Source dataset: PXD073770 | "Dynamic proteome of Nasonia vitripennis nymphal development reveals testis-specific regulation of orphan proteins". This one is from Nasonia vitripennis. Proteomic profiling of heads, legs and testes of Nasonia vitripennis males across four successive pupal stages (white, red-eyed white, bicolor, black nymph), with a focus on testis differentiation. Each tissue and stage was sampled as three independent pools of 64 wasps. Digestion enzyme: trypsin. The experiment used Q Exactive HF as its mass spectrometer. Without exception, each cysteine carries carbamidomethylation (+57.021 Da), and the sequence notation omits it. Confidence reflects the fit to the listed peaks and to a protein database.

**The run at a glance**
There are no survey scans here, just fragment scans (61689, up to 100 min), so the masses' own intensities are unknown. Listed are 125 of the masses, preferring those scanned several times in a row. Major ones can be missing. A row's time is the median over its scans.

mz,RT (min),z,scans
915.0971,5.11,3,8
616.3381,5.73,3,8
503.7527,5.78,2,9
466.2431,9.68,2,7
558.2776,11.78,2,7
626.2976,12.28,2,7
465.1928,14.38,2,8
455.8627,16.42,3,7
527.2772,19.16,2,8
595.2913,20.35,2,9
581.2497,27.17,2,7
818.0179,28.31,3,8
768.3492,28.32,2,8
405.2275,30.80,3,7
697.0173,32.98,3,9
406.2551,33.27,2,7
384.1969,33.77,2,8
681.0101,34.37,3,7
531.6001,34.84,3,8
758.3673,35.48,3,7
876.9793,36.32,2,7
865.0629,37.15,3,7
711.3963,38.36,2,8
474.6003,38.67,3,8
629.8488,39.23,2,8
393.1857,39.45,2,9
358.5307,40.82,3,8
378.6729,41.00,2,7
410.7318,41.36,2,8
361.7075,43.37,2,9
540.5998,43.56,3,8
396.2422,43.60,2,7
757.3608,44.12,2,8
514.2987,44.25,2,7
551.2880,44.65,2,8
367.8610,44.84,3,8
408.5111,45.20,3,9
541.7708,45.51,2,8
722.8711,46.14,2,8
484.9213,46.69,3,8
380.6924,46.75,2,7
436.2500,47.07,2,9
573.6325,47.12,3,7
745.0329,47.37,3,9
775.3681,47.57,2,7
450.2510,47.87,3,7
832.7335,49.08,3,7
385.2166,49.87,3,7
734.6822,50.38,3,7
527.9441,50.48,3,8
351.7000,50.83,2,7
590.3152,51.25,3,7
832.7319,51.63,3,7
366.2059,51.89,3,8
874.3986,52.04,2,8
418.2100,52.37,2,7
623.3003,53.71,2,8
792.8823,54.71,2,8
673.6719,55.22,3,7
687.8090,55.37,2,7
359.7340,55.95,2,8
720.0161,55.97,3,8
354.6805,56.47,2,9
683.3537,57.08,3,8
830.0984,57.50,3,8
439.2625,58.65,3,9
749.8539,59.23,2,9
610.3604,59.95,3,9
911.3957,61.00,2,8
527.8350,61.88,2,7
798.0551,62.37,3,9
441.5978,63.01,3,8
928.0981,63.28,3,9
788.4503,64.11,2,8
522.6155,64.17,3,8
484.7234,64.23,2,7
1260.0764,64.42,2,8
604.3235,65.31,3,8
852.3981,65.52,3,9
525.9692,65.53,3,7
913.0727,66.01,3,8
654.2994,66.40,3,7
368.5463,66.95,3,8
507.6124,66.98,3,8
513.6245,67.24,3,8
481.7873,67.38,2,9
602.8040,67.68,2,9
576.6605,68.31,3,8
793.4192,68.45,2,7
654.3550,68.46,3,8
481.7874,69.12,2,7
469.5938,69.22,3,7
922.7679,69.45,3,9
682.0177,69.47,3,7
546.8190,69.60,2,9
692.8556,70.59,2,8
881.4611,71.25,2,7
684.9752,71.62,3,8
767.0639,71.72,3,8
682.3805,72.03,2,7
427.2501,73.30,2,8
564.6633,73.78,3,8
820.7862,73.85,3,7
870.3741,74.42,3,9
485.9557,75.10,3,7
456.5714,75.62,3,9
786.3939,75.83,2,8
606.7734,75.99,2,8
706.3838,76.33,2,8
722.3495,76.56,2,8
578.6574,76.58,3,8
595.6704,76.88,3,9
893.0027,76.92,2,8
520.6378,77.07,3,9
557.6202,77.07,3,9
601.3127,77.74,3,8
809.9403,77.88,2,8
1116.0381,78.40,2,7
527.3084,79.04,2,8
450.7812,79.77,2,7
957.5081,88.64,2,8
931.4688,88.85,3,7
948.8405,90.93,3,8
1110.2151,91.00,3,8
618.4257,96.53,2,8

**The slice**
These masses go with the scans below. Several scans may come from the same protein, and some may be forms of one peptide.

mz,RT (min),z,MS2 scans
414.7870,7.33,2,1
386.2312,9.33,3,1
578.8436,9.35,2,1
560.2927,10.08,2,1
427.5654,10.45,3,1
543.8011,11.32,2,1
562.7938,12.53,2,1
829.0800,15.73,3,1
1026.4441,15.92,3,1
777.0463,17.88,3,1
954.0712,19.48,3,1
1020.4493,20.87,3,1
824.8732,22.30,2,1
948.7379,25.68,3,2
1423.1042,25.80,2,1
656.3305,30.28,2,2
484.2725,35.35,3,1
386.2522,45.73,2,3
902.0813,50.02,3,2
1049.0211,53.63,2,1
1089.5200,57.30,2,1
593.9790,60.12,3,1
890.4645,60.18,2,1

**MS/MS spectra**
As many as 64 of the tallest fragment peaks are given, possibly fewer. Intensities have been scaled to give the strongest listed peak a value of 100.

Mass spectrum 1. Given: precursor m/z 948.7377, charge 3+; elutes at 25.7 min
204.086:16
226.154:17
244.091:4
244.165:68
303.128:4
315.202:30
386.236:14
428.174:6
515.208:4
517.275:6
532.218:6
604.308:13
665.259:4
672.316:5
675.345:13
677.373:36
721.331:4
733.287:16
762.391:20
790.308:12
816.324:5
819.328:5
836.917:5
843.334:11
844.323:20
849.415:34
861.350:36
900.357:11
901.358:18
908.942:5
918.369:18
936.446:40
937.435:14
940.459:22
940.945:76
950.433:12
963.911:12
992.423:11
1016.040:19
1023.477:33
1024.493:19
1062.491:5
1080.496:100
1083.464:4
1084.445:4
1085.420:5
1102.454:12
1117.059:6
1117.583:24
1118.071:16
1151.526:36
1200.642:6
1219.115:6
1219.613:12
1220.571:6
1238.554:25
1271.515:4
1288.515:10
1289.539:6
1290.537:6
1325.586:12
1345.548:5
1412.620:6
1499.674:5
Peptide matches:
  VAGGSCSNGAGPSGEGSSSSAGSSSSASMAAPK	99%
Fragment matches:
204.086:16 = unassigned
226.154:17 = y2-H2O+
244.091:4 = internal GEG
244.165:68 = y2+
303.128:4 = internal SSAG
315.202:30 = y3+
386.236:14 = y4+
428.174:6 = internal PSGEG
515.208:4 = internal PSGEGS
517.275:6 = y5+
532.218:6 = b6+
604.308:13 = y6+
665.259:4 = unassigned
672.316:5 = unassigned
675.345:13 = y7+
677.373:36 = unassigned
721.331:4 = unassigned
733.287:16 = b8+
762.391:20 = y8+
790.308:12 = b9+
816.324:5 = unassigned
819.328:5 = unassigned
836.917:5 = unassigned
843.334:11 = b10-H2O+
844.323:20 = b10-NH3+
849.415:34 = y9+
861.350:36 = b10+
900.357:11 = b11-H2O+
901.358:18 = b11-NH3+
908.942:5 = unassigned
918.369:18 = b11+
936.446:40 = y10+
937.435:14 = unassigned
940.459:22 = unassigned
940.945:76 = unassigned
950.433:12 = unassigned
963.911:12 = y22++
992.423:11 = y23++
1016.040:19 = unassigned
1023.477:33 = y11+
1024.493:19 = unassigned
1062.491:5 = y12-H2O+
1080.496:100 = y12+
1083.464:4 = unassigned
1084.445:4 = b13-H2O+
1085.420:5 = b13-NH3+
1102.454:12 = b13+
1117.059:6 = unassigned
1117.583:24 = unassigned
1118.071:16 = unassigned
1151.526:36 = y13+
1200.642:6 = unassigned
1219.115:6 = unassigned
1219.613:12 = unassigned
1220.571:6 = y14-H2O+
1238.554:25 = y14+
1271.515:4 = b15-NH3+
1288.515:10 = b15+
1289.539:6 = unassigned
1290.537:6 = unassigned
1325.586:12 = y15+
1345.548:5 = b16+
1412.620:6 = y16+
1499.674:5 = y17+

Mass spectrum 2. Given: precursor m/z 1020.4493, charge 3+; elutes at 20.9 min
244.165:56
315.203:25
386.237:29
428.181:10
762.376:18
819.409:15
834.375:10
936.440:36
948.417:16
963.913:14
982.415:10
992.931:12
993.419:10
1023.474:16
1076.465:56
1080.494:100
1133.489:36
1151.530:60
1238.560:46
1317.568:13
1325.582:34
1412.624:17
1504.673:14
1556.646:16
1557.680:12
Compared with scan 1, the neutral mass is about 215.13 Da heavier. Shared peaks include scan 1's y10+, y11+, y12+, y13+, y14+, y15+, y16+ and y22++. Moved by the same mass: that scan's b8+ to 948.417 (b10+ here), b10+ to 1076.465 (b12+ here), b11+ to 1133.489 (b13+ here), b13+ to 1317.568 (b15+ here).
Peptide matches:
  SKVAGGSCSNGAGPSGEGSSSSAGSSSSASMAAPK	90%
Fragment matches:
244.165:56 = y2+
315.203:25 = b3+
386.237:29 = b4+
428.181:10 = unassigned
762.376:18 = y8+
819.409:15 = unassigned
834.375:10 = b9+
936.440:36 = y10+
948.417:16 = b10+
963.913:14 = y22++
982.415:10 = unassigned
992.931:12 = unassigned
993.419:10 = unassigned
1023.474:16 = y11+
1076.465:56 = b12+
1080.494:100 = y12+
1133.489:36 = b13+
1151.530:60 = y13+
1238.560:46 = y14+
1317.568:13 = b15+
1325.582:34 = y15+
1412.624:17 = y16+
1504.673:14 = unassigned
1556.646:16 = unassigned
1557.680:12 = unassigned

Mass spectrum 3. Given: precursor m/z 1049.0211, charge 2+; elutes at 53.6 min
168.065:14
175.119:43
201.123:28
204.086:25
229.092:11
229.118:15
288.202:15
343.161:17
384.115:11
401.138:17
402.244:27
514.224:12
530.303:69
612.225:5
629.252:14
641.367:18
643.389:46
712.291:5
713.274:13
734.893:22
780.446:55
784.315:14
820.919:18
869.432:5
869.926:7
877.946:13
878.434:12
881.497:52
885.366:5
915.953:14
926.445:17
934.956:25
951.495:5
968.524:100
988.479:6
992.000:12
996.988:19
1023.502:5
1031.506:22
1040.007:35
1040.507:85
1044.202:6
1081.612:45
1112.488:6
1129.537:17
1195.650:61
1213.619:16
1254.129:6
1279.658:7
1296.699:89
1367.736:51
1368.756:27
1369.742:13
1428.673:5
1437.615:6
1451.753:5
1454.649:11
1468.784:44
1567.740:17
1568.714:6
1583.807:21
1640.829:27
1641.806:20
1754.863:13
Peptide matches:
  DINNGDTATNLSTHIQNLR	99%
Fragment matches:
168.065:14 = unassigned
175.119:43 = y1+
201.123:28 = a2+
204.086:25 = unassigned
229.092:11 = internal NN
229.118:15 = b2+
288.202:15 = y2+
343.161:17 = b3+
384.115:11 = unassigned
401.138:17 = internal NNGD
402.244:27 = y3+
514.224:12 = b5+
530.303:69 = y4+
612.225:5 = b6-NH3+
629.252:14 = b6+
641.367:18 = unassigned
643.389:46 = y5+
712.291:5 = b7-H2O+
713.274:13 = b7-NH3+
734.893:22 = y13++
780.446:55 = y6+
784.315:14 = b8-NH3+
820.919:18 = y15++
869.432:5 = y16-NH3++
869.926:7 = unassigned
877.946:13 = y16++
878.434:12 = unassigned
881.497:52 = y7+
885.366:5 = unassigned
915.953:14 = unassigned
926.445:17 = y17-NH3++
934.956:25 = y17++
951.495:5 = y8-NH3+
968.524:100 = y8+
988.479:6 = unassigned
992.000:12 = unassigned
996.988:19 = unassigned
1023.502:5 = unassigned
1031.506:22 = unassigned
1040.007:35 = precursor-H2O++
1040.507:85 = precursor-NH3++
1044.202:6 = unassigned
1081.612:45 = y9+
1112.488:6 = b11-NH3+
1129.537:17 = unassigned
1195.650:61 = y10+
1213.619:16 = unassigned
1254.129:6 = unassigned
1279.658:7 = unassigned
1296.699:89 = y11+
1367.736:51 = y12+
1368.756:27 = unassigned
1369.742:13 = unassigned
1428.673:5 = unassigned
1437.615:6 = b14-NH3+
1451.753:5 = y13-NH3+
1454.649:11 = b14+
1468.784:44 = y13+
1567.740:17 = b15+
1568.714:6 = unassigned
1583.807:21 = y14+
1640.829:27 = y15+
1641.806:20 = unassigned
1754.863:13 = y16+

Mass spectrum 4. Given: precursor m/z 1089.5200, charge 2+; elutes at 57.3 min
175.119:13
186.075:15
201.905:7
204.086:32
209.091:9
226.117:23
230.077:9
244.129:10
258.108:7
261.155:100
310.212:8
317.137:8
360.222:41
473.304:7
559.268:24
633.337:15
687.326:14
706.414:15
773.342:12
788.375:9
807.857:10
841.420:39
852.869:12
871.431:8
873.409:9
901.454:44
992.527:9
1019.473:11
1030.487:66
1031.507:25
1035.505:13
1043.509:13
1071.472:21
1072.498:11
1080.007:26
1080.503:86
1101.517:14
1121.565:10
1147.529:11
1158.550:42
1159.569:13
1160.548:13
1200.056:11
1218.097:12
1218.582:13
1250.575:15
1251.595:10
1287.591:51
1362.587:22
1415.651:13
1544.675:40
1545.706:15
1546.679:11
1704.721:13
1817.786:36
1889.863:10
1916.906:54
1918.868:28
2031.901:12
Peptide matches:
  CRLEQTLEQEQECLVNK isolated at M+1	99%
Fragment matches:
175.119:13 = unassigned
186.075:15 = unassigned
201.905:7 = unassigned
204.086:32 = unassigned
209.091:9 = unassigned
226.117:23 = unassigned
230.077:9 = unassigned
244.129:10 = y2-NH3+
258.108:7 = internal EQ
261.155:100 = y2+
310.212:8 = unassigned
317.137:8 = b2+
360.222:41 = y3+
473.304:7 = y4+
559.268:24 = b4+
633.337:15 = y5+
687.326:14 = b5+
706.414:15 = unassigned
773.342:12 = unassigned
788.375:9 = b6+
807.857:10 = unassigned
841.420:39 = unassigned
852.869:12 = b13++
871.431:8 = unassigned
873.409:9 = y7-NH3+
901.454:44 = b7+
992.527:9 = unassigned
1019.473:11 = y8+
1030.487:66 = b8+
1031.507:25 = unassigned
1035.505:13 = unassigned
1043.509:13 = unassigned
1071.472:21 = unassigned
1072.498:11 = unassigned
1080.007:26 = precursor-H2O++
1080.503:86 = precursor-NH3++
1101.517:14 = unassigned
1121.565:10 = unassigned
1147.529:11 = y9+
1158.550:42 = b9+
1159.569:13 = unassigned
1160.548:13 = unassigned
1200.056:11 = unassigned
1218.097:12 = unassigned
1218.582:13 = unassigned
1250.575:15 = unassigned
1251.595:10 = unassigned
1287.591:51 = b10+
1362.587:22 = unassigned
1415.651:13 = b11+
1544.675:40 = b12+
1545.706:15 = unassigned
1546.679:11 = unassigned
1704.721:13 = b13+
1817.786:36 = b14+
1889.863:10 = unassigned
1916.906:54 = b15+
1918.868:28 = unassigned
2031.901:12 = unassigned

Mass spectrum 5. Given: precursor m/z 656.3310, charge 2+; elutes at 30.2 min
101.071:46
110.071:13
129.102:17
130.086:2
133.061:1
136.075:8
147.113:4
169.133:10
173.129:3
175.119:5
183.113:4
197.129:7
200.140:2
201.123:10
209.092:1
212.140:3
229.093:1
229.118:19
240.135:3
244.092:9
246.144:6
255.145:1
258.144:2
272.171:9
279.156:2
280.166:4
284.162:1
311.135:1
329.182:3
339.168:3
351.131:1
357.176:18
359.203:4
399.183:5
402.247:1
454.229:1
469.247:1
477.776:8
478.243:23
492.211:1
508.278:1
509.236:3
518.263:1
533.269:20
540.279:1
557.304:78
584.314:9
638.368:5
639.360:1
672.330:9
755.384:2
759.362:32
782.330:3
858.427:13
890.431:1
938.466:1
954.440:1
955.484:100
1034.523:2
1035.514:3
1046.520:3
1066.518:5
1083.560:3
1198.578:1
Peptide matches:
  LDQPVSDPTSPR	99%
Fragment matches:
101.071:46 = immonium Q
110.071:13 = unassigned
129.102:17 = unassigned
130.086:2 = unassigned
133.061:1 = unassigned
136.075:8 = unassigned
147.113:4 = unassigned
169.133:10 = internal PV-CO
173.129:3 = unassigned
175.119:5 = y1+
183.113:4 = unassigned
197.129:7 = internal PV
200.140:2 = unassigned
201.123:10 = a2+
209.092:1 = unassigned
212.140:3 = unassigned
229.093:1 = unassigned
229.118:19 = b2+
240.135:3 = unassigned
244.092:9 = internal DQ
246.144:6 = unassigned
255.145:1 = y2-NH3+
258.144:2 = unassigned
272.171:9 = y2+
279.156:2 = unassigned
280.166:4 = unassigned
284.162:1 = internal PVS
311.135:1 = unassigned
329.182:3 = a3+
339.168:3 = b3-H2O+
351.131:1 = unassigned
357.176:18 = b3+
359.203:4 = y3+
399.183:5 = unassigned
402.247:1 = unassigned
454.229:1 = b4+
469.247:1 = unassigned
477.776:8 = unassigned
478.243:23 = y9++
492.211:1 = unassigned
508.278:1 = unassigned
509.236:3 = unassigned
518.263:1 = unassigned
533.269:20 = y10-H2O++
540.279:1 = y5-NH3+
557.304:78 = y5+
584.314:9 = unassigned
638.368:5 = unassigned
639.360:1 = unassigned
672.330:9 = y6+
755.384:2 = unassigned
759.362:32 = y7+
782.330:3 = unassigned
858.427:13 = y8+
890.431:1 = unassigned
938.466:1 = unassigned
954.440:1 = unassigned
955.484:100 = y9+
1034.523:2 = unassigned
1035.514:3 = unassigned
1046.520:3 = unassigned
1066.518:5 = y10-NH3+
1083.560:3 = unassigned
1198.578:1 = y11+

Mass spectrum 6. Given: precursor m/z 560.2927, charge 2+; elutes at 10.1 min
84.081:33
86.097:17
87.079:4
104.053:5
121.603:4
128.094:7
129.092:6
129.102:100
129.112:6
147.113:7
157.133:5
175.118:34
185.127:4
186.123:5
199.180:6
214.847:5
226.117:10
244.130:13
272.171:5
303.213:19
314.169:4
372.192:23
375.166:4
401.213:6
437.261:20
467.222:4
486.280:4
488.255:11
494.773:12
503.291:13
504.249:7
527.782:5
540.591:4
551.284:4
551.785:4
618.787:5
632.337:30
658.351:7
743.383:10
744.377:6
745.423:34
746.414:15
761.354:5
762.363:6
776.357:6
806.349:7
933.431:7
Peptide matches:
  MDKLEAEKR	99%
Fragment matches:
84.081:33 = immonium K-NH3
86.097:17 = immonium L/I
87.079:4 = unassigned
104.053:5 = immonium M
121.603:4 = unassigned
128.094:7 = unassigned
129.092:6 = unassigned
129.102:100 = unassigned
129.112:6 = immonium R
147.113:7 = unassigned
157.133:5 = unassigned
175.118:34 = y1+
185.127:4 = unassigned
186.123:5 = unassigned
199.180:6 = unassigned
214.847:5 = unassigned
226.117:10 = unassigned
244.130:13 = unassigned
272.171:5 = unassigned
303.213:19 = y2+
314.169:4 = internal LEA
372.192:23 = unassigned
375.166:4 = b3+
401.213:6 = unassigned
437.261:20 = y7++
467.222:4 = unassigned
486.280:4 = unassigned
488.255:11 = b4+
494.773:12 = y8++
503.291:13 = y4+
504.249:7 = unassigned
527.782:5 = unassigned
540.591:4 = unassigned
551.284:4 = precursor-H2O++
551.785:4 = precursor-NH3++
618.787:5 = unassigned
632.337:30 = y5+
658.351:7 = unassigned
743.383:10 = unassigned
744.377:6 = unassigned
745.423:34 = y6+
746.414:15 = unassigned
761.354:5 = unassigned
762.363:6 = unassigned
776.357:6 = unassigned
806.349:7 = unassigned
933.431:7 = unassigned

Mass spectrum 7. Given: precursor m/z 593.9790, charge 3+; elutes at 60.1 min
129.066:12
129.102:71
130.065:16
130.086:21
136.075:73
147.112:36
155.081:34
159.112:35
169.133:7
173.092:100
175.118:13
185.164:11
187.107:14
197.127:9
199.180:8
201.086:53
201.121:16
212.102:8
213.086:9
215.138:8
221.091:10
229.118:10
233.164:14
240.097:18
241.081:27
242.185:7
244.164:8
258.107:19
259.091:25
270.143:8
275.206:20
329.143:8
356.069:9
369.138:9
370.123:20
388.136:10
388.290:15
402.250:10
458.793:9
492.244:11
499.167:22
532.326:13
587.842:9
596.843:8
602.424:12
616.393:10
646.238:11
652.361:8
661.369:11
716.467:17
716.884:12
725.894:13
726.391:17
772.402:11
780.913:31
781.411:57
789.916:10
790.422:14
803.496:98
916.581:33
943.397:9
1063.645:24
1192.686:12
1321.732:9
Peptide matches:
  AEQEEEFISNTLLKK isolated at M+1	99%
Fragment matches:
129.066:12 = unassigned
129.102:71 = y1-H2O+
130.065:16 = unassigned
130.086:21 = y1-NH3+
136.075:73 = unassigned
147.112:36 = y1+
155.081:34 = unassigned
159.112:35 = unassigned
169.133:7 = unassigned
173.092:100 = a2+
175.118:13 = unassigned
185.164:11 = unassigned
187.107:14 = unassigned
197.127:9 = internal TL-H2O
199.180:8 = unassigned
201.086:53 = b2+
201.121:16 = internal IS
212.102:8 = unassigned
213.086:9 = unassigned
215.138:8 = internal TL
221.091:10 = unassigned
229.118:10 = unassigned
233.164:14 = unassigned
240.097:18 = internal EQ-H2O
241.081:27 = internal EE-H2O
242.185:7 = internal LK
244.164:8 = unassigned
258.107:19 = internal EQ
259.091:25 = internal EE
270.143:8 = unassigned
275.206:20 = y2+
329.143:8 = b3+
356.069:9 = unassigned
369.138:9 = unassigned
370.123:20 = internal EEE-H2O
388.136:10 = internal EEE
388.290:15 = y3+
402.250:10 = y7++
458.793:9 = y8++
492.244:11 = unassigned
499.167:22 = unassigned
532.326:13 = y9++
587.842:9 = y10-H2O++
596.843:8 = y10++
602.424:12 = y5+
616.393:10 = unassigned
646.238:11 = unassigned
652.361:8 = y11-H2O++
661.369:11 = y11++
716.467:17 = y6+
716.884:12 = y12-H2O++
725.894:13 = y12++
726.391:17 = y12++ M+1
772.402:11 = unassigned
780.913:31 = y13-H2O++
781.411:57 = y13-NH3++
789.916:10 = y13++
790.422:14 = y13++ M+1
803.496:98 = y7+
916.581:33 = y8+
943.397:9 = unassigned
1063.645:24 = y9+
1192.686:12 = y10+
1321.732:9 = y11+

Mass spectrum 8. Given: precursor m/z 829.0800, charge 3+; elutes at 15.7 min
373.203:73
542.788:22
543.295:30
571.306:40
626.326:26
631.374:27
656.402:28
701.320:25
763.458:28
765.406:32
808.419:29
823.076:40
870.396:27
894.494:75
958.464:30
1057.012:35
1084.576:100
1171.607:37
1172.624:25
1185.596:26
Peptide matches:
  RKPEDEDTETLSPCKKPTPEK	90%
Fragment matches:
373.203:73 = y3+
542.788:22 = y9++
543.295:30 = unassigned
571.306:40 = y5+
626.326:26 = b5+
631.374:27 = unassigned
656.402:28 = unassigned
701.320:25 = b12++
763.458:28 = unassigned
765.406:32 = unassigned
808.419:29 = y14++
823.076:40 = precursor-H2O+++
870.396:27 = b7+
894.494:75 = unassigned
958.464:30 = unassigned
1057.012:35 = b18++
1084.576:100 = y9+
1171.607:37 = y10+
1172.624:25 = unassigned
1185.596:26 = unassigned

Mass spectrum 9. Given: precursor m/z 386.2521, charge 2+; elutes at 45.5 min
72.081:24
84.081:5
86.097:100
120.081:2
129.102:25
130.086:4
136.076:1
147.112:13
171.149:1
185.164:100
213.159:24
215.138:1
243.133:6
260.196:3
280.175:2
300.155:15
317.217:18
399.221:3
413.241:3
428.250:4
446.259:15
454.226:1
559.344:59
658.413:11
Peptide matches:
  LVIEGIK	95%
Fragment matches:
72.081:24 = immonium V
84.081:5 = immonium K-NH3
86.097:100 = immonium L/I
120.081:2 = unassigned
129.102:25 = y1-H2O+
130.086:4 = y1-NH3+
136.076:1 = unassigned
147.112:13 = y1+
171.149:1 = unassigned
185.164:100 = a2+
213.159:24 = b2+
215.138:1 = internal IE-CO
243.133:6 = internal IE
260.196:3 = y2+
280.175:2 = y5++
300.155:15 = internal IEG
317.217:18 = y3+
399.221:3 = internal VIEG
413.241:3 = internal IEGI
428.250:4 = y4-H2O+
446.259:15 = y4+
454.226:1 = unassigned
559.344:59 = y5+
658.413:11 = y6+

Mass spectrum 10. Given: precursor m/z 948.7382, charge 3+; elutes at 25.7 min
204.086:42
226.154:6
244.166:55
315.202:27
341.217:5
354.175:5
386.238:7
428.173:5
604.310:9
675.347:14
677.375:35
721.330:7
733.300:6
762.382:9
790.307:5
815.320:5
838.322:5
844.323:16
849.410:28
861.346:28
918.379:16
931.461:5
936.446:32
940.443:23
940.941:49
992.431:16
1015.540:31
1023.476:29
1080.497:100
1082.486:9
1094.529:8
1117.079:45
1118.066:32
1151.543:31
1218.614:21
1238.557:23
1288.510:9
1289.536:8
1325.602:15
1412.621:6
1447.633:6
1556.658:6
Same precursor as scan 1 and at about the same time. Shared peaks include scan 1's y10+, y11+, y12+, y13+, y14+, y15+, y16+ and y23++.
Peptide matches:
  VAGGSCSNGAGPSGEGSSSSAGSSSSASMAAPK	99%
Fragment matches:
204.086:42 = unassigned
226.154:6 = y2-H2O+
244.166:55 = y2+
315.202:27 = y3+
341.217:5 = unassigned
354.175:5 = b5-H2O+
386.238:7 = y4+
428.173:5 = internal PSGEG
604.310:9 = y6+
675.347:14 = y7+
677.375:35 = unassigned
721.330:7 = unassigned
733.300:6 = b8+
762.382:9 = y8+
790.307:5 = b9+
815.320:5 = unassigned
838.322:5 = unassigned
844.323:16 = b10-NH3+
849.410:28 = y9+
861.346:28 = b10+
918.379:16 = b11+
931.461:5 = unassigned
936.446:32 = y10+
940.443:23 = unassigned
940.941:49 = unassigned
992.431:16 = y23++
1015.540:31 = unassigned
1023.476:29 = y11+
1080.497:100 = y12+
1082.486:9 = unassigned
1094.529:8 = unassigned
1117.079:45 = unassigned
1118.066:32 = unassigned
1151.543:31 = y13+
1218.614:21 = unassigned
1238.557:23 = y14+
1288.510:9 = b15+
1289.536:8 = unassigned
1325.602:15 = y15+
1412.621:6 = y16+
1447.633:6 = unassigned
1556.658:6 = y18+

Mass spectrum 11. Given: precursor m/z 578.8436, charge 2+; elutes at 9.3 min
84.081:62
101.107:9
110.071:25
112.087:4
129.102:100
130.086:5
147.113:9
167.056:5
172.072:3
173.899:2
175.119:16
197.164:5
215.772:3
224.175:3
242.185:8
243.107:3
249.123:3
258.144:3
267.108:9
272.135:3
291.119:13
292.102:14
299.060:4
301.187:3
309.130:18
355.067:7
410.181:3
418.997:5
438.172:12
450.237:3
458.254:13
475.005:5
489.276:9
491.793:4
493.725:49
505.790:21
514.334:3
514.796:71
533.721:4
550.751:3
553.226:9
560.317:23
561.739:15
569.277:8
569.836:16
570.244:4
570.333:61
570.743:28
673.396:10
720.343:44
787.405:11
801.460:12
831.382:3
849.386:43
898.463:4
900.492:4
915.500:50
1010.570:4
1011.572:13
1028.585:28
Peptide matches:
  KLNQLRQEK	99%
Fragment matches:
84.081:62 = immonium K-NH3
101.107:9 = a1+
110.071:25 = unassigned
112.087:4 = immonium R-NH3
129.102:100 = y1-H2O+
130.086:5 = y1-NH3+
147.113:9 = y1+
167.056:5 = unassigned
172.072:3 = unassigned
173.899:2 = unassigned
175.119:16 = unassigned
197.164:5 = unassigned
215.772:3 = unassigned
224.175:3 = b2-H2O+
242.185:8 = b2+
243.107:3 = unassigned
249.123:3 = unassigned
258.144:3 = y2-H2O+
267.108:9 = unassigned
272.135:3 = unassigned
291.119:13 = unassigned
292.102:14 = unassigned
299.060:4 = unassigned
301.187:3 = unassigned
309.130:18 = unassigned
355.067:7 = unassigned
410.181:3 = unassigned
418.997:5 = unassigned
438.172:12 = unassigned
450.237:3 = unassigned
458.254:13 = y7++
475.005:5 = unassigned
489.276:9 = unassigned
491.793:4 = unassigned
493.725:49 = unassigned
505.790:21 = b8++
514.334:3 = unassigned
514.796:71 = y8++
533.721:4 = unassigned
550.751:3 = unassigned
553.226:9 = unassigned
560.317:23 = y4+
561.739:15 = unassigned
569.277:8 = unassigned
569.836:16 = precursor-H2O++
570.244:4 = unassigned
570.333:61 = precursor-NH3++
570.743:28 = unassigned
673.396:10 = y5+
720.343:44 = unassigned
787.405:11 = unassigned
801.460:12 = y6+
831.382:3 = unassigned
849.386:43 = unassigned
898.463:4 = unassigned
900.492:4 = unassigned
915.500:50 = y7+
1010.570:4 = b8+
1011.572:13 = unassigned
1028.585:28 = y8+

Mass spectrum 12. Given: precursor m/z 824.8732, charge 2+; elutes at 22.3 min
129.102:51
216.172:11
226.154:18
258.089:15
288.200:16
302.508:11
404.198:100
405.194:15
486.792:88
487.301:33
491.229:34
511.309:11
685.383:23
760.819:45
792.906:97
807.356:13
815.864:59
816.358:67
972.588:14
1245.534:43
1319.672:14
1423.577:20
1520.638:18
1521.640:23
Peptide matches:
  KPEDEDTETLSPCK	90%
Fragment matches:
129.102:51 = y1-H2O+
216.172:11 = unassigned
226.154:18 = b2+
258.089:15 = internal PC
288.200:16 = unassigned
302.508:11 = unassigned
404.198:100 = y3+
405.194:15 = unassigned
486.792:88 = unassigned
487.301:33 = unassigned
491.229:34 = y4+
511.309:11 = unassigned
685.383:23 = unassigned
760.819:45 = y13++
792.906:97 = unassigned
807.356:13 = unassigned
815.864:59 = precursor-H2O++
816.358:67 = precursor-NH3++
972.588:14 = unassigned
1245.534:43 = b11+
1319.672:14 = unassigned
1423.577:20 = y12+
1520.638:18 = y13+
1521.640:23 = y13+ M+1

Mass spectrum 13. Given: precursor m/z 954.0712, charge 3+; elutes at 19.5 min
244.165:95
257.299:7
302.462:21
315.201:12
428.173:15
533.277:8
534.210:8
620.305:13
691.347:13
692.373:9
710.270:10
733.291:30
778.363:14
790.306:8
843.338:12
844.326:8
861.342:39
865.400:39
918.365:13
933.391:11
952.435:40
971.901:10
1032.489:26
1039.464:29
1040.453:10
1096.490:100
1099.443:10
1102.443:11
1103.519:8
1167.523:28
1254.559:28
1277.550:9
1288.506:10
Compared with scan 10, the neutral mass is about 16.00 Da heavier. The peaks in common include that scan's b8+, b9+, b10+, b11+, b15+, y2+ and y3+. Shifted by that mass: that scan's y6+ to 620.305, y7+ to 691.347, y8+ to 778.363, y9+ to 865.400, y10+ to 952.435.
Peptide matches:
  VAGGSCSNGAGPSGEGSSSSAGSSSSASM(ox)AAPK	99%
Fragment matches:
244.165:95 = y2+
257.299:7 = unassigned
302.462:21 = unassigned
315.201:12 = y3+
428.173:15 = internal PSGEG
533.277:8 = y5+
534.210:8 = unassigned
620.305:13 = y6+
691.347:13 = y7+
692.373:9 = unassigned
710.270:10 = unassigned
733.291:30 = b8+
778.363:14 = y8+
790.306:8 = b9+
843.338:12 = b10-H2O+
844.326:8 = b10-NH3+
861.342:39 = b10+
865.400:39 = y9+
918.365:13 = b11+
933.391:11 = unassigned
952.435:40 = y10+
971.901:10 = y22++
1032.489:26 = y12-CH4SO+
1039.464:29 = y11+
1040.453:10 = unassigned
1096.490:100 = y12+
1099.443:10 = unassigned
1102.443:11 = b13+
1103.519:8 = y13-CH4SO+
1167.523:28 = y13+
1254.559:28 = y14+
1277.550:9 = unassigned
1288.506:10 = b15+

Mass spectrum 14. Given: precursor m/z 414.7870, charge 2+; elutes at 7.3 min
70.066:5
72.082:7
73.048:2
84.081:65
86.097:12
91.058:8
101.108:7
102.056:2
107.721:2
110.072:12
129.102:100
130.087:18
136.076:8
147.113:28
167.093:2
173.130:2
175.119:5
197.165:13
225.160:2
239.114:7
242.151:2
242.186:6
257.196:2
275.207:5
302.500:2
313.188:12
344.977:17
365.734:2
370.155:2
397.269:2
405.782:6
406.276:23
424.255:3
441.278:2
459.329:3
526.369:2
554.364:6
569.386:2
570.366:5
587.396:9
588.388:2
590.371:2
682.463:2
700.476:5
Peptide matches:
  KIQALKK	99%
Fragment matches:
70.066:5 = unassigned
72.082:7 = unassigned
73.048:2 = unassigned
84.081:65 = immonium K-NH3
86.097:12 = immonium L/I
91.058:8 = unassigned
101.108:7 = a1+
102.056:2 = unassigned
107.721:2 = unassigned
110.072:12 = unassigned
129.102:100 = y1-H2O+
130.087:18 = y1-NH3+
136.076:8 = unassigned
147.113:28 = y1+
167.093:2 = unassigned
173.130:2 = unassigned
175.119:5 = unassigned
197.165:13 = unassigned
225.160:2 = b2-NH3+
239.114:7 = unassigned
242.151:2 = unassigned
242.186:6 = b2+
257.196:2 = y2-H2O+
275.207:5 = y2+
302.500:2 = unassigned
313.188:12 = internal IQA
344.977:17 = unassigned
365.734:2 = unassigned
370.155:2 = unassigned
397.269:2 = unassigned
405.782:6 = precursor-H2O++
406.276:23 = precursor-NH3++
424.255:3 = b4-NH3+
441.278:2 = b4+
459.329:3 = y4+
526.369:2 = a5+
554.364:6 = b5+
569.386:2 = unassigned
570.366:5 = y5-NH3+
587.396:9 = y5+
588.388:2 = unassigned
590.371:2 = unassigned
682.463:2 = b6+
700.476:5 = y6+

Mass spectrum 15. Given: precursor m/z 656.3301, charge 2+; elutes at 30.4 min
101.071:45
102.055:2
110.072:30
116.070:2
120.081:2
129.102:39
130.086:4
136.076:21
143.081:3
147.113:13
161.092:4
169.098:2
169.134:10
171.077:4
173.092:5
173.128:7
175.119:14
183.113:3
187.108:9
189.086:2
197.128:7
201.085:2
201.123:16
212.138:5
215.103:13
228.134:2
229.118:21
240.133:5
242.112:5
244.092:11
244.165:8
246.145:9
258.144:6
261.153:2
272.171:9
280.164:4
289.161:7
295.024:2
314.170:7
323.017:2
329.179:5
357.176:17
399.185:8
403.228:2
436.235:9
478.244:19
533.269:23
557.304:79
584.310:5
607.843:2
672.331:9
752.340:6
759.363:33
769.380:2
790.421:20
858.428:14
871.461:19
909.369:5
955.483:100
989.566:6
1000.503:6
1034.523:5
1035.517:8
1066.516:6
Same precursor as scan 5 and at about the same time. Shared peaks include that scan's y1+, y2+, y5+, y6+, y7+, y8+, y9+ and y9++.
Peptide matches:
  LDQPVSDPTSPR	99%
Fragment matches:
101.071:45 = immonium Q
102.055:2 = unassigned
110.072:30 = unassigned
116.070:2 = unassigned
120.081:2 = unassigned
129.102:39 = unassigned
130.086:4 = unassigned
136.076:21 = unassigned
143.081:3 = unassigned
147.113:13 = unassigned
161.092:4 = internal TS-CO
169.098:2 = internal VS-H2O
169.134:10 = internal PV-CO
171.077:4 = internal TS-H2O
173.092:5 = unassigned
173.128:7 = unassigned
175.119:14 = y1+
183.113:3 = unassigned
187.108:9 = internal VS
189.086:2 = internal TS
197.128:7 = internal PV
201.085:2 = unassigned
201.123:16 = a2+
212.138:5 = unassigned
215.103:13 = unassigned
228.134:2 = unassigned
229.118:21 = b2+
240.133:5 = unassigned
242.112:5 = unassigned
244.092:11 = internal DQ
244.165:8 = unassigned
246.145:9 = unassigned
258.144:6 = unassigned
261.153:2 = unassigned
272.171:9 = y2+
280.164:4 = unassigned
289.161:7 = unassigned
295.024:2 = unassigned
314.170:7 = unassigned
323.017:2 = unassigned
329.179:5 = a3+
357.176:17 = b3+
399.185:8 = internal PVSD
403.228:2 = unassigned
436.235:9 = unassigned
478.244:19 = y9++
533.269:23 = y10-H2O++
557.304:79 = y5+
584.310:5 = unassigned
607.843:2 = unassigned
672.331:9 = y6+
752.340:6 = unassigned
759.363:33 = y7+
769.380:2 = unassigned
790.421:20 = unassigned
858.428:14 = y8+
871.461:19 = unassigned
909.369:5 = unassigned
955.483:100 = y9+
989.566:6 = unassigned
1000.503:6 = unassigned
1034.523:5 = unassigned
1035.517:8 = unassigned
1066.516:6 = y10-NH3+

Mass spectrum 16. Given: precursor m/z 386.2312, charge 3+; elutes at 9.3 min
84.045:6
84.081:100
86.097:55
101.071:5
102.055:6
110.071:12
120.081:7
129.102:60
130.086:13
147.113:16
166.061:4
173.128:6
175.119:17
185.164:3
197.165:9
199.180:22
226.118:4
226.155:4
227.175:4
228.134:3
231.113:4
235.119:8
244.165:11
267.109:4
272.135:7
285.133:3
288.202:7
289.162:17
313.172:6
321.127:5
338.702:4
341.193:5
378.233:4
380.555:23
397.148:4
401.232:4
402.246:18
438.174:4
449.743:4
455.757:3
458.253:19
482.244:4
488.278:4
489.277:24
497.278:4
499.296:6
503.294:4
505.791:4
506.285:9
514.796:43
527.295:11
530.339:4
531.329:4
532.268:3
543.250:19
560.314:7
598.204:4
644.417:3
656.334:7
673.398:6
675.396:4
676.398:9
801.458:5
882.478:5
The same neutral mass as scan 11, in a different charge state and at about the same time. The peaks in common include scan 11's b8++, y1+, y4+, y5+, y6+, y7++ and y8++.
Peptide matches:
  KLNQLRQEK	99%
Fragment matches:
84.045:6 = immonium E-H2O
84.081:100 = immonium K-NH3
86.097:55 = immonium L/I
101.071:5 = immonium Q
102.055:6 = immonium E
110.071:12 = unassigned
120.081:7 = unassigned
129.102:60 = y1-H2O+
130.086:13 = y1-NH3+
147.113:16 = y1+
166.061:4 = unassigned
173.128:6 = unassigned
175.119:17 = unassigned
185.164:3 = unassigned
197.165:9 = unassigned
199.180:22 = unassigned
226.118:4 = unassigned
226.155:4 = unassigned
227.175:4 = unassigned
228.134:3 = unassigned
231.113:4 = unassigned
235.119:8 = unassigned
244.165:11 = unassigned
267.109:4 = unassigned
272.135:7 = unassigned
285.133:3 = unassigned
288.202:7 = unassigned
289.162:17 = unassigned
313.172:6 = unassigned
321.127:5 = unassigned
338.702:4 = unassigned
341.193:5 = unassigned
378.233:4 = unassigned
380.555:23 = precursor-NH3+++
397.148:4 = unassigned
401.232:4 = y6++
402.246:18 = unassigned
438.174:4 = unassigned
449.743:4 = y7-NH3++
455.757:3 = unassigned
458.253:19 = y7++
482.244:4 = unassigned
488.278:4 = unassigned
489.277:24 = unassigned
497.278:4 = b8-NH3++
499.296:6 = unassigned
503.294:4 = unassigned
505.791:4 = b8++
506.285:9 = y8-NH3++
514.796:43 = y8++
527.295:11 = internal LRQE
530.339:4 = unassigned
531.329:4 = unassigned
532.268:3 = unassigned
543.250:19 = unassigned
560.314:7 = y4+
598.204:4 = unassigned
644.417:3 = unassigned
656.334:7 = unassigned
673.398:6 = y5+
675.396:4 = unassigned
676.398:9 = unassigned
801.458:5 = y6+
882.478:5 = unassigned

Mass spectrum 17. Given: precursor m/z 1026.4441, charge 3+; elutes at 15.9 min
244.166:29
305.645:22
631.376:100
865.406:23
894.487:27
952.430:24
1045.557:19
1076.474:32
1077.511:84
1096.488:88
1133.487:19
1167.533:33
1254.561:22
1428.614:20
Peptide matches:
  SKVAGGSCSNGAGPSGEGSSSSAGSSSSASM(ox)AAPK isolated at M+2	85%
Fragment matches:
244.166:29 = y2+
305.645:22 = unassigned
631.376:100 = unassigned
865.406:23 = y9+
894.487:27 = unassigned
952.430:24 = y10+
1045.557:19 = unassigned
1076.474:32 = b12+
1077.511:84 = unassigned
1096.488:88 = y12+
1133.487:19 = b13+
1167.533:33 = y13+
1254.561:22 = y14+
1428.614:20 = y16+

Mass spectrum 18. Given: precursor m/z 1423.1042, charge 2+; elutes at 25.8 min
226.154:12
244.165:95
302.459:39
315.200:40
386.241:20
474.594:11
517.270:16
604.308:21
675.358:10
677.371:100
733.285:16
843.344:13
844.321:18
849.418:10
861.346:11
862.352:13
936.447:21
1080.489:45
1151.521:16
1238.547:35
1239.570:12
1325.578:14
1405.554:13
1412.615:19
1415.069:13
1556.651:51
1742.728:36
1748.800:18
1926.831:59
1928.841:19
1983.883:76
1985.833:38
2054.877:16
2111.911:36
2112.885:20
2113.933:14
Peptide matches:
  VAGGSCSNGAGPSGEGSSSSAGSSSSASMAAPK isolated at M+1	99%
Fragment matches:
226.154:12 = y2-H2O+
244.165:95 = y2+
302.459:39 = unassigned
315.200:40 = y3+
386.241:20 = y4+
474.594:11 = unassigned
517.270:16 = y5+
604.308:21 = y6+
675.358:10 = y7+
677.371:100 = unassigned
733.285:16 = b8+
843.344:13 = b10-H2O+
844.321:18 = b10-NH3+
849.418:10 = y9+
861.346:11 = b10+
862.352:13 = b10+ M+1
936.447:21 = y10+
1080.489:45 = y12+
1151.521:16 = y13+
1238.547:35 = y14+
1239.570:12 = unassigned
1325.578:14 = y15+
1405.554:13 = unassigned
1412.615:19 = y16+
1415.069:13 = unassigned
1556.651:51 = y18+
1742.728:36 = y20+
1748.800:18 = unassigned
1926.831:59 = y22+
1928.841:19 = unassigned
1983.883:76 = y23+
1985.833:38 = unassigned
2054.877:16 = y24+
2111.911:36 = y25+
2112.885:20 = unassigned
2113.933:14 = unassigned

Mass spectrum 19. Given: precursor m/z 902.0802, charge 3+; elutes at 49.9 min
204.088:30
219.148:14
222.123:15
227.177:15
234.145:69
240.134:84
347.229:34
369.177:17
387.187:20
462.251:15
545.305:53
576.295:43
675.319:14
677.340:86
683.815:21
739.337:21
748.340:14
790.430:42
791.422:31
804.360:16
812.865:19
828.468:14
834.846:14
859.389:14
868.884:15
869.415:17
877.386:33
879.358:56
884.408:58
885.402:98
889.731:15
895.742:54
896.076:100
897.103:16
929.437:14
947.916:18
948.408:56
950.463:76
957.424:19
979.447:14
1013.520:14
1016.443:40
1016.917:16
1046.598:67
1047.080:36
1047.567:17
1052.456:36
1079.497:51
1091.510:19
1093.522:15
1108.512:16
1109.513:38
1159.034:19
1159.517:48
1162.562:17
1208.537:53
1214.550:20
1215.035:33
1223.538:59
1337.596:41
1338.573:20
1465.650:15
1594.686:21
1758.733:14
Peptide matches:
  EKETLAHHYEQEEECLTNDLSK isolated at M+1	99%
Fragment matches:
204.088:30 = unassigned
219.148:14 = unassigned
222.123:15 = unassigned
227.177:15 = unassigned
234.145:69 = y2+
240.134:84 = b2-H2O+
347.229:34 = y3+
369.177:17 = b3-H2O+
387.187:20 = b3+
462.251:15 = y4+
545.305:53 = unassigned
576.295:43 = y5+
675.319:14 = b11-NH3++
677.340:86 = y6+
683.815:21 = b11++
739.337:21 = b12-H2O++
748.340:14 = b12++
790.430:42 = y7+
791.422:31 = unassigned
804.360:16 = b13-NH3++
812.865:19 = b13++
828.468:14 = unassigned
834.846:14 = unassigned
859.389:14 = unassigned
868.884:15 = b14-NH3++
869.415:17 = unassigned
877.386:33 = b14++
879.358:56 = unassigned
884.408:58 = unassigned
885.402:98 = unassigned
889.731:15 = unassigned
895.742:54 = precursor-H2O+++
896.076:100 = precursor-NH3+++
897.103:16 = unassigned
929.437:14 = b8-NH3+
947.916:18 = y15++
948.408:56 = b15-H2O++
950.463:76 = y8+
957.424:19 = unassigned
979.447:14 = unassigned
1013.520:14 = unassigned
1016.443:40 = y16++
1016.917:16 = unassigned
1046.598:67 = unassigned
1047.080:36 = unassigned
1047.567:17 = unassigned
1052.456:36 = unassigned
1079.497:51 = y9+
1091.510:19 = b9-H2O+
1093.522:15 = unassigned
1108.512:16 = y18++
1109.513:38 = unassigned
1159.034:19 = y19++
1159.517:48 = unassigned
1162.562:17 = unassigned
1208.537:53 = y10+
1214.550:20 = y20-H2O++
1215.035:33 = y20-NH3++
1223.538:59 = y20++
1337.596:41 = y11+
1338.573:20 = unassigned
1465.650:15 = y12+
1594.686:21 = y13+
1758.733:14 = unassigned

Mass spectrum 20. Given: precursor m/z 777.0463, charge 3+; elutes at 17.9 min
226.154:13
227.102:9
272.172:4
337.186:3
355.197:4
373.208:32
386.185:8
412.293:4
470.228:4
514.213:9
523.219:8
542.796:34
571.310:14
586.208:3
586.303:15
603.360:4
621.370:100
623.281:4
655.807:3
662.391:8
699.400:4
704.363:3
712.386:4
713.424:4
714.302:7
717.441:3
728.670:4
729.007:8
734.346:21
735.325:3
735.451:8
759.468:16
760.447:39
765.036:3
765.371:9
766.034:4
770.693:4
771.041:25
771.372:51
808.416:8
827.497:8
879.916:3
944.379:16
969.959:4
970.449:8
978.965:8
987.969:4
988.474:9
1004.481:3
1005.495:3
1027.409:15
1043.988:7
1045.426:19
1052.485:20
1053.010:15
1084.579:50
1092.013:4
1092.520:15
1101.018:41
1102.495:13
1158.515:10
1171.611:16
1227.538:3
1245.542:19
Relative to scan 8, this peptide measures about 156.10 Da lighter. Recurring here: scan 8's y3+, y5+, y9+, y9++, y10+ and y14++. Moved by the same mass, divided by the ion's charge: scan 8's b5+ to 470.228 (b4+ here), b7+ to 714.302 (b6+ here), b12++ to 623.281 (b11++ here), b18++ to 978.965 (b17++ here).
Peptide matches:
  KPEDEDTETLSPCKKPTPEK	99%
Fragment matches:
226.154:13 = b2+
227.102:9 = b4-NH3++
272.172:4 = unassigned
337.186:3 = b3-H2O+
355.197:4 = b3+
373.208:32 = y3+
386.185:8 = internal PCK
412.293:4 = unassigned
470.228:4 = b4+
514.213:9 = b9-H2O++
523.219:8 = b9++
542.796:34 = y9++
571.310:14 = y5+
586.208:3 = unassigned
586.303:15 = y10++
603.360:4 = unassigned
621.370:100 = unassigned
623.281:4 = b11++
655.807:3 = unassigned
662.391:8 = unassigned
699.400:4 = y6+
704.363:3 = unassigned
712.386:4 = unassigned
713.424:4 = unassigned
714.302:7 = b6+
717.441:3 = unassigned
728.670:4 = unassigned
729.007:8 = unassigned
734.346:21 = y19+++
735.325:3 = unassigned
735.451:8 = unassigned
759.468:16 = unassigned
760.447:39 = unassigned
765.036:3 = unassigned
765.371:9 = unassigned
766.034:4 = unassigned
770.693:4 = unassigned
771.041:25 = precursor-H2O+++
771.372:51 = precursor-NH3+++
808.416:8 = y14++
827.497:8 = y7+
879.916:3 = b15++
944.379:16 = b8+
969.959:4 = b17-H2O++
970.449:8 = b17-NH3++
978.965:8 = b17++
987.969:4 = y17++
988.474:9 = y17++ M+1
1004.481:3 = unassigned
1005.495:3 = unassigned
1027.409:15 = b9-H2O+
1043.988:7 = y18-NH3++
1045.426:19 = b9+
1052.485:20 = y18++
1053.010:15 = unassigned
1084.579:50 = y9+
1092.013:4 = b19++
1092.520:15 = y19-NH3++
1101.018:41 = y19++
1102.495:13 = unassigned
1158.515:10 = b10+
1171.611:16 = y10+
1227.538:3 = b11-H2O+
1245.542:19 = b11+

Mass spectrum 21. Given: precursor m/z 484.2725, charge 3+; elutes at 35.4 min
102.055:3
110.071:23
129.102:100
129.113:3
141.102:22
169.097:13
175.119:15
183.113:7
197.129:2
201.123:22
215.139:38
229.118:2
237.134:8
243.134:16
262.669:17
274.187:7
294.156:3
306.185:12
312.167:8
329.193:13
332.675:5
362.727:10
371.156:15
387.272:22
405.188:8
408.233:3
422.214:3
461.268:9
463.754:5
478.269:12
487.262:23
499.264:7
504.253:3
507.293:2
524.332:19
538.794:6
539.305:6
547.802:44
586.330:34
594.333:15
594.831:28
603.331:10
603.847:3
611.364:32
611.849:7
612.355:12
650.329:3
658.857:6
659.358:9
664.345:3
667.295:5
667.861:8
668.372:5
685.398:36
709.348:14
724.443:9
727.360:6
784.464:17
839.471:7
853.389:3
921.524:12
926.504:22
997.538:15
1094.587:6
Peptide matches:
  EVKPASDISHLVR	99%
Fragment matches:
102.055:3 = a1+
110.071:23 = immonium H
129.102:100 = unassigned
129.113:3 = immonium R
141.102:22 = internal PA-CO
169.097:13 = internal PA
175.119:15 = y1+
183.113:7 = unassigned
197.129:2 = unassigned
201.123:22 = a2+
215.139:38 = unassigned
229.118:2 = b2+
237.134:8 = unassigned
243.134:16 = unassigned
262.669:17 = y4++
274.187:7 = y2+
294.156:3 = unassigned
306.185:12 = y5++
312.167:8 = unassigned
329.193:13 = unassigned
332.675:5 = unassigned
362.727:10 = y6++
371.156:15 = internal PASD
387.272:22 = y3+
405.188:8 = unassigned
408.233:3 = y11+++
422.214:3 = unassigned
461.268:9 = unassigned
463.754:5 = y8++
478.269:12 = precursor-H2O+++
487.262:23 = unassigned
499.264:7 = unassigned
504.253:3 = unassigned
507.293:2 = b5-H2O+
524.332:19 = y4+
538.794:6 = y10-H2O++
539.305:6 = unassigned
547.802:44 = y10++
586.330:34 = unassigned
594.333:15 = unassigned
594.831:28 = unassigned
603.331:10 = y11-NH3++
603.847:3 = unassigned
611.364:32 = y5+
611.849:7 = y11++
612.355:12 = unassigned
650.329:3 = unassigned
658.857:6 = unassigned
659.358:9 = unassigned
664.345:3 = unassigned
667.295:5 = unassigned
667.861:8 = unassigned
668.372:5 = unassigned
685.398:36 = unassigned
709.348:14 = b7-H2O+
724.443:9 = y6+
727.360:6 = b7+
784.464:17 = unassigned
839.471:7 = y7+
853.389:3 = unassigned
921.524:12 = unassigned
926.504:22 = y8+
997.538:15 = y9+
1094.587:6 = y10+
Likely co-fragmented peptide: LEQGVHVVVGTPGR (3+), giving b2+ 243.134, y3+ 329.193, y5+ 487.262, y6+ 586.330, b6+ 664.345, y7+ 685.398, y8+ 784.464, y9+ 921.524

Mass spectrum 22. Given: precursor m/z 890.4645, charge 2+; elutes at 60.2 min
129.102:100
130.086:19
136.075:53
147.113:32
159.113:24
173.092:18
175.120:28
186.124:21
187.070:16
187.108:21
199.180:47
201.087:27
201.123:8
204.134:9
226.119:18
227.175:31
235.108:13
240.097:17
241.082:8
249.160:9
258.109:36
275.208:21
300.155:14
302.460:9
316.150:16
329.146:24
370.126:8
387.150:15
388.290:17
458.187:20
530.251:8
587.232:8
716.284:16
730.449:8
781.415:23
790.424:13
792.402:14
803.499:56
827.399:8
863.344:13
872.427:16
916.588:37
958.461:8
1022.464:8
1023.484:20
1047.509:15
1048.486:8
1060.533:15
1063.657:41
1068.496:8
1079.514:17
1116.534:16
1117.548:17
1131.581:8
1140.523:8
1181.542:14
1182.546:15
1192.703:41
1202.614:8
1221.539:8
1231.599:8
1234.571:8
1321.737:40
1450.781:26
Peptide matches:
  AEQEEEFISNTLLKK isolated at M+1	99%
Fragment matches:
129.102:100 = y1-H2O+
130.086:19 = y1-NH3+
136.075:53 = unassigned
147.113:32 = y1+
159.113:24 = unassigned
173.092:18 = a2+
175.120:28 = unassigned
186.124:21 = unassigned
187.070:16 = unassigned
187.108:21 = unassigned
199.180:47 = unassigned
201.087:27 = b2+
201.123:8 = unassigned
204.134:9 = unassigned
226.119:18 = unassigned
227.175:31 = unassigned
235.108:13 = unassigned
240.097:17 = unassigned
241.082:8 = unassigned
249.160:9 = unassigned
258.109:36 = unassigned
275.208:21 = y2+
300.155:14 = unassigned
302.460:9 = unassigned
316.150:16 = unassigned
329.146:24 = b3+
370.126:8 = unassigned
387.150:15 = internal EQE
388.290:17 = y3+
458.187:20 = b4+
530.251:8 = unassigned
587.232:8 = b5+
716.284:16 = unassigned
730.449:8 = unassigned
781.415:23 = y13-NH3++
790.424:13 = unassigned
792.402:14 = unassigned
803.499:56 = y7+
827.399:8 = unassigned
863.344:13 = b7+
872.427:16 = unassigned
916.588:37 = y8+
958.461:8 = unassigned
1022.464:8 = unassigned
1023.484:20 = unassigned
1047.509:15 = unassigned
1048.486:8 = unassigned
1060.533:15 = unassigned
1063.657:41 = y9+
1068.496:8 = unassigned
1079.514:17 = unassigned
1116.534:16 = unassigned
1117.548:17 = unassigned
1131.581:8 = unassigned
1140.523:8 = unassigned
1181.542:14 = unassigned
1182.546:15 = unassigned
1192.703:41 = y10+
1202.614:8 = unassigned
1221.539:8 = unassigned
1231.599:8 = unassigned
1234.571:8 = unassigned
1321.737:40 = y11+
1450.781:26 = y12+

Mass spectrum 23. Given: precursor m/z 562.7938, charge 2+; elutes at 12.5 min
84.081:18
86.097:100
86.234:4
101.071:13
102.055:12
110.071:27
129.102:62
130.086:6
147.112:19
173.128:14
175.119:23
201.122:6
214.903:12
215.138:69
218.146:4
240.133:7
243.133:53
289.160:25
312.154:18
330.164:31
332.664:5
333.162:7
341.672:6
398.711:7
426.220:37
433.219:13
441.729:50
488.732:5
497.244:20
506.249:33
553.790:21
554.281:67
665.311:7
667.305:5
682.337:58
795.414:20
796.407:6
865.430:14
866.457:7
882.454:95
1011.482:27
Peptide matches:
  IESLQQHNR	99%
Fragment matches:
84.081:18 = unassigned
86.097:100 = immonium L/I
86.234:4 = unassigned
101.071:13 = immonium Q
102.055:12 = immonium E
110.071:27 = immonium H
129.102:62 = unassigned
130.086:6 = unassigned
147.112:19 = unassigned
173.128:14 = internal SL-CO
175.119:23 = y1+
201.122:6 = internal SL
214.903:12 = unassigned
215.138:69 = a2+
218.146:4 = unassigned
240.133:7 = unassigned
243.133:53 = b2+
289.160:25 = y2+
312.154:18 = b3-H2O+
330.164:31 = b3+
332.664:5 = unassigned
333.162:7 = y5-NH3++
341.672:6 = y5++
398.711:7 = unassigned
426.220:37 = y3+
433.219:13 = y7-NH3++
441.729:50 = y7++
488.732:5 = unassigned
497.244:20 = y8-H2O++
506.249:33 = y8++
553.790:21 = precursor-H2O++
554.281:67 = y4+
665.311:7 = y5-NH3+
667.305:5 = unassigned
682.337:58 = y5+
795.414:20 = y6+
796.407:6 = unassigned
865.430:14 = y7-NH3+
866.457:7 = unassigned
882.454:95 = y7+
1011.482:27 = y8+

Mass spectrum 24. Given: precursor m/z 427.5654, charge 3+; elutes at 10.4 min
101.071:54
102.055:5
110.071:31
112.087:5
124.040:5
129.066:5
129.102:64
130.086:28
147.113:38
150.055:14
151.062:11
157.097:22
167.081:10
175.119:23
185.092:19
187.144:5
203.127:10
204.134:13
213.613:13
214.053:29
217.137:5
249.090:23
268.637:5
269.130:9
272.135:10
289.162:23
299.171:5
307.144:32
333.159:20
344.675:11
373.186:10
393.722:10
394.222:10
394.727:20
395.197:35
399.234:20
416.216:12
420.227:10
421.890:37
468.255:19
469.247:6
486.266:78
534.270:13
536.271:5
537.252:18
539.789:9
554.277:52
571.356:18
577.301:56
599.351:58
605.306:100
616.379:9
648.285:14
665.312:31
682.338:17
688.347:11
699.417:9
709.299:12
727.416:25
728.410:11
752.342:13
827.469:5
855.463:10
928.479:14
Relative to scan 23, this peptide measures about 156.10 Da heavier. The peaks in common include scan 23's y1+, y2+, y4+ and y5+. Shifted by that mass: scan 23's b2+ to 399.234 (b3+ here), b3+ to 486.266 (b4+ here).
Peptide matches:
  RIESLQQHNR	99%
Fragment matches:
101.071:54 = immonium Q
102.055:5 = immonium E
110.071:31 = immonium H
112.087:5 = immonium R-NH3
124.040:5 = unassigned
129.066:5 = unassigned
129.102:64 = unassigned
130.086:28 = unassigned
147.113:38 = unassigned
150.055:14 = unassigned
151.062:11 = unassigned
157.097:22 = unassigned
167.081:10 = unassigned
175.119:23 = y1+
185.092:19 = unassigned
187.144:5 = unassigned
203.127:10 = unassigned
204.134:13 = unassigned
213.613:13 = y3++
214.053:29 = unassigned
217.137:5 = unassigned
249.090:23 = unassigned
268.637:5 = unassigned
269.130:9 = y4-NH3++
272.135:10 = y2-NH3+
289.162:23 = y2+
299.171:5 = unassigned
307.144:32 = unassigned
333.159:20 = y5-NH3++
344.675:11 = unassigned
373.186:10 = unassigned
393.722:10 = unassigned
394.222:10 = unassigned
394.727:20 = unassigned
395.197:35 = unassigned
399.234:20 = b3+
416.216:12 = unassigned
420.227:10 = unassigned
421.890:37 = precursor-NH3+++
468.255:19 = b4-H2O+
469.247:6 = unassigned
486.266:78 = b4+
534.270:13 = unassigned
536.271:5 = y4-H2O+
537.252:18 = y4-NH3+
539.789:9 = unassigned
554.277:52 = y4+
571.356:18 = a5+
577.301:56 = unassigned
599.351:58 = b5+
605.306:100 = unassigned
616.379:9 = unassigned
648.285:14 = unassigned
665.312:31 = y5-NH3+
682.338:17 = y5+
688.347:11 = unassigned
699.417:9 = a6+
709.299:12 = unassigned
727.416:25 = b6+
728.410:11 = unassigned
752.342:13 = unassigned
827.469:5 = a7+
855.463:10 = b7+
928.479:14 = unassigned
Likely co-fragmented peptide: TM(ox)ANICK (2+), giving y1+ 147.113, b2+ 249.090, y2+ 307.144, y3+ 420.227, y4+ 534.270, y5+ 605.306, y6+ 752.342

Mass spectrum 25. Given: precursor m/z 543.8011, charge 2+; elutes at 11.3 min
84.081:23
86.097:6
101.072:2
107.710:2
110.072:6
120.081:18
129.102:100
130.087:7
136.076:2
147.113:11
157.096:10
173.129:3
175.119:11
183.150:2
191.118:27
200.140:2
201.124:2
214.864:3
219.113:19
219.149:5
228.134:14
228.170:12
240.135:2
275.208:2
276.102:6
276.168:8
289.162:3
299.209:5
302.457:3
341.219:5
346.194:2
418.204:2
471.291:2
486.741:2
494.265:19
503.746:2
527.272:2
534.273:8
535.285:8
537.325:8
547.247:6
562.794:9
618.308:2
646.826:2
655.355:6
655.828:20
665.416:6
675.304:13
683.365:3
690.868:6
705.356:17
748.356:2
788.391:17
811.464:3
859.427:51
Peptide matches:
  VKALQEENR	99%
Fragment matches:
84.081:23 = immonium K-NH3
86.097:6 = immonium L/I
101.072:2 = immonium Q
107.710:2 = unassigned
110.072:6 = unassigned
120.081:18 = unassigned
129.102:100 = unassigned
130.087:7 = unassigned
136.076:2 = unassigned
147.113:11 = unassigned
157.096:10 = unassigned
173.129:3 = unassigned
175.119:11 = y1+
183.150:2 = unassigned
191.118:27 = unassigned
200.140:2 = unassigned
201.124:2 = unassigned
214.864:3 = unassigned
219.113:19 = unassigned
219.149:5 = unassigned
228.134:14 = unassigned
228.170:12 = b2+
240.135:2 = unassigned
275.208:2 = unassigned
276.102:6 = unassigned
276.168:8 = unassigned
289.162:3 = y2+
299.209:5 = b3+
302.457:3 = unassigned
341.219:5 = unassigned
346.194:2 = unassigned
418.204:2 = y3+
471.291:2 = unassigned
486.741:2 = unassigned
494.265:19 = y8++
503.746:2 = unassigned
527.272:2 = unassigned
534.273:8 = unassigned
535.285:8 = precursor-NH3++
537.325:8 = unassigned
547.247:6 = y4+
562.794:9 = unassigned
618.308:2 = unassigned
646.826:2 = unassigned
655.355:6 = unassigned
655.828:20 = unassigned
665.416:6 = unassigned
675.304:13 = y5+
683.365:3 = unassigned
690.868:6 = unassigned
705.356:17 = unassigned
748.356:2 = unassigned
788.391:17 = y6+
811.464:3 = unassigned
859.427:51 = y7+

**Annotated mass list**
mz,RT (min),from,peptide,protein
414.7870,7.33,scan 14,KIQALKK,Coiled-coil domain-containing protein 6 (A0A7M7Q5J5)
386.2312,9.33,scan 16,KLNQLRQEK,Coiled-coil domain-containing protein 6 (A0A7M7Q5J5)
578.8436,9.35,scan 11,KLNQLRQEK,Coiled-coil domain-containing protein 6 (A0A7M7Q5J5)
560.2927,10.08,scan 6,MDKLEAEKR,Coiled-coil domain-containing protein 6 (A0A7M7Q5J5)
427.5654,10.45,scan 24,RIESLQQHNR,Coiled-coil domain-containing protein 6 (A0A7M7Q5J5)
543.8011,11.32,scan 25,VKALQEENR,Coiled-coil domain-containing protein 6 (A0A7M7Q5J5)
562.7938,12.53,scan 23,IESLQQHNR,Coiled-coil domain-containing protein 6 (A0A7M7Q5J5)
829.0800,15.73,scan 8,RKPEDEDTETLSPCKKPTPEK,Tetratricopeptide SHNi-TPR domain-containing protein (A0A7M7GFB5)
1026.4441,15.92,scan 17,SKVAGGSCSNGAGPSGEGSSSSAGSSSSASM(ox)AAPK isolated at M+2,Tetratricopeptide SHNi-TPR domain-containing protein (A0A7M7GFB5)
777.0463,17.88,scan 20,KPEDEDTETLSPCKKPTPEK,Tetratricopeptide SHNi-TPR domain-containing protein (A0A7M7GFB5)
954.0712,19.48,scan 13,VAGGSCSNGAGPSGEGSSSSAGSSSSASM(ox)AAPK,Tetratricopeptide SHNi-TPR domain-containing protein (A0A7M7GFB5)
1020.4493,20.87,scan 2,SKVAGGSCSNGAGPSGEGSSSSAGSSSSASMAAPK,Tetratricopeptide SHNi-TPR domain-containing protein (A0A7M7GFB5)
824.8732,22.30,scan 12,KPEDEDTETLSPCK,Tetratricopeptide SHNi-TPR domain-containing protein (A0A7M7GFB5)
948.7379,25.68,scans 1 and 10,VAGGSCSNGAGPSGEGSSSSAGSSSSASMAAPK,Tetratricopeptide SHNi-TPR domain-containing protein (A0A7M7GFB5)
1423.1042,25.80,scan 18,VAGGSCSNGAGPSGEGSSSSAGSSSSASMAAPK isolated at M+1,Tetratricopeptide SHNi-TPR domain-containing protein (A0A7M7GFB5)
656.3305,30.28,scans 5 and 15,LDQPVSDPTSPR,Coiled-coil domain-containing protein 6 (A0A7M7Q5J5)
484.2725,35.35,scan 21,EVKPASDISHLVR,Tetratricopeptide SHNi-TPR domain-containing protein (A0A7M7GFB5)
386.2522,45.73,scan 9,LVIEGIK,Tetratricopeptide SHNi-TPR domain-containing protein (A0A7M7GFB5)
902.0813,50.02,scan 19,EKETLAHHYEQEEECLTNDLSK isolated at M+1,Coiled-coil domain-containing protein 6 (A0A7M7Q5J5)
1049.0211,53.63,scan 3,DINNGDTATNLSTHIQNLR,Coiled-coil domain-containing protein 6 (A0A7M7Q5J5)
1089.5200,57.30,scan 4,CRLEQTLEQEQECLVNK isolated at M+1,Coiled-coil domain-containing protein 6 (A0A7M7Q5J5)
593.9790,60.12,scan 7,AEQEEEFISNTLLKK isolated at M+1,Coiled-coil domain-containing protein 6 (A0A7M7Q5J5)
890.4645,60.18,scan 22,AEQEEEFISNTLLKK isolated at M+1,Coiled-coil domain-containing protein 6 (A0A7M7Q5J5)

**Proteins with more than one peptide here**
- Scans 1, 2, 8, 9, 10, 12, 13, 17, 18, 20 and 21: 7 peptides of Tetratricopeptide SHNi-TPR domain-containing protein (100121842, A0A7M7GFB5). These scans cover residues 362-416 and 419-439 of its 441 residues.
- Scans 3, 4, 5, 6, 7, 11, 14, 15, 16, 19, 22, 23, 24 and 25: 11 peptides of Coiled-coil domain-containing protein 6 (A0A7M7Q5J5). These scans cover residues 35-44, 57-65, 78-146, 194-202 and 208-238 of its 424 residues.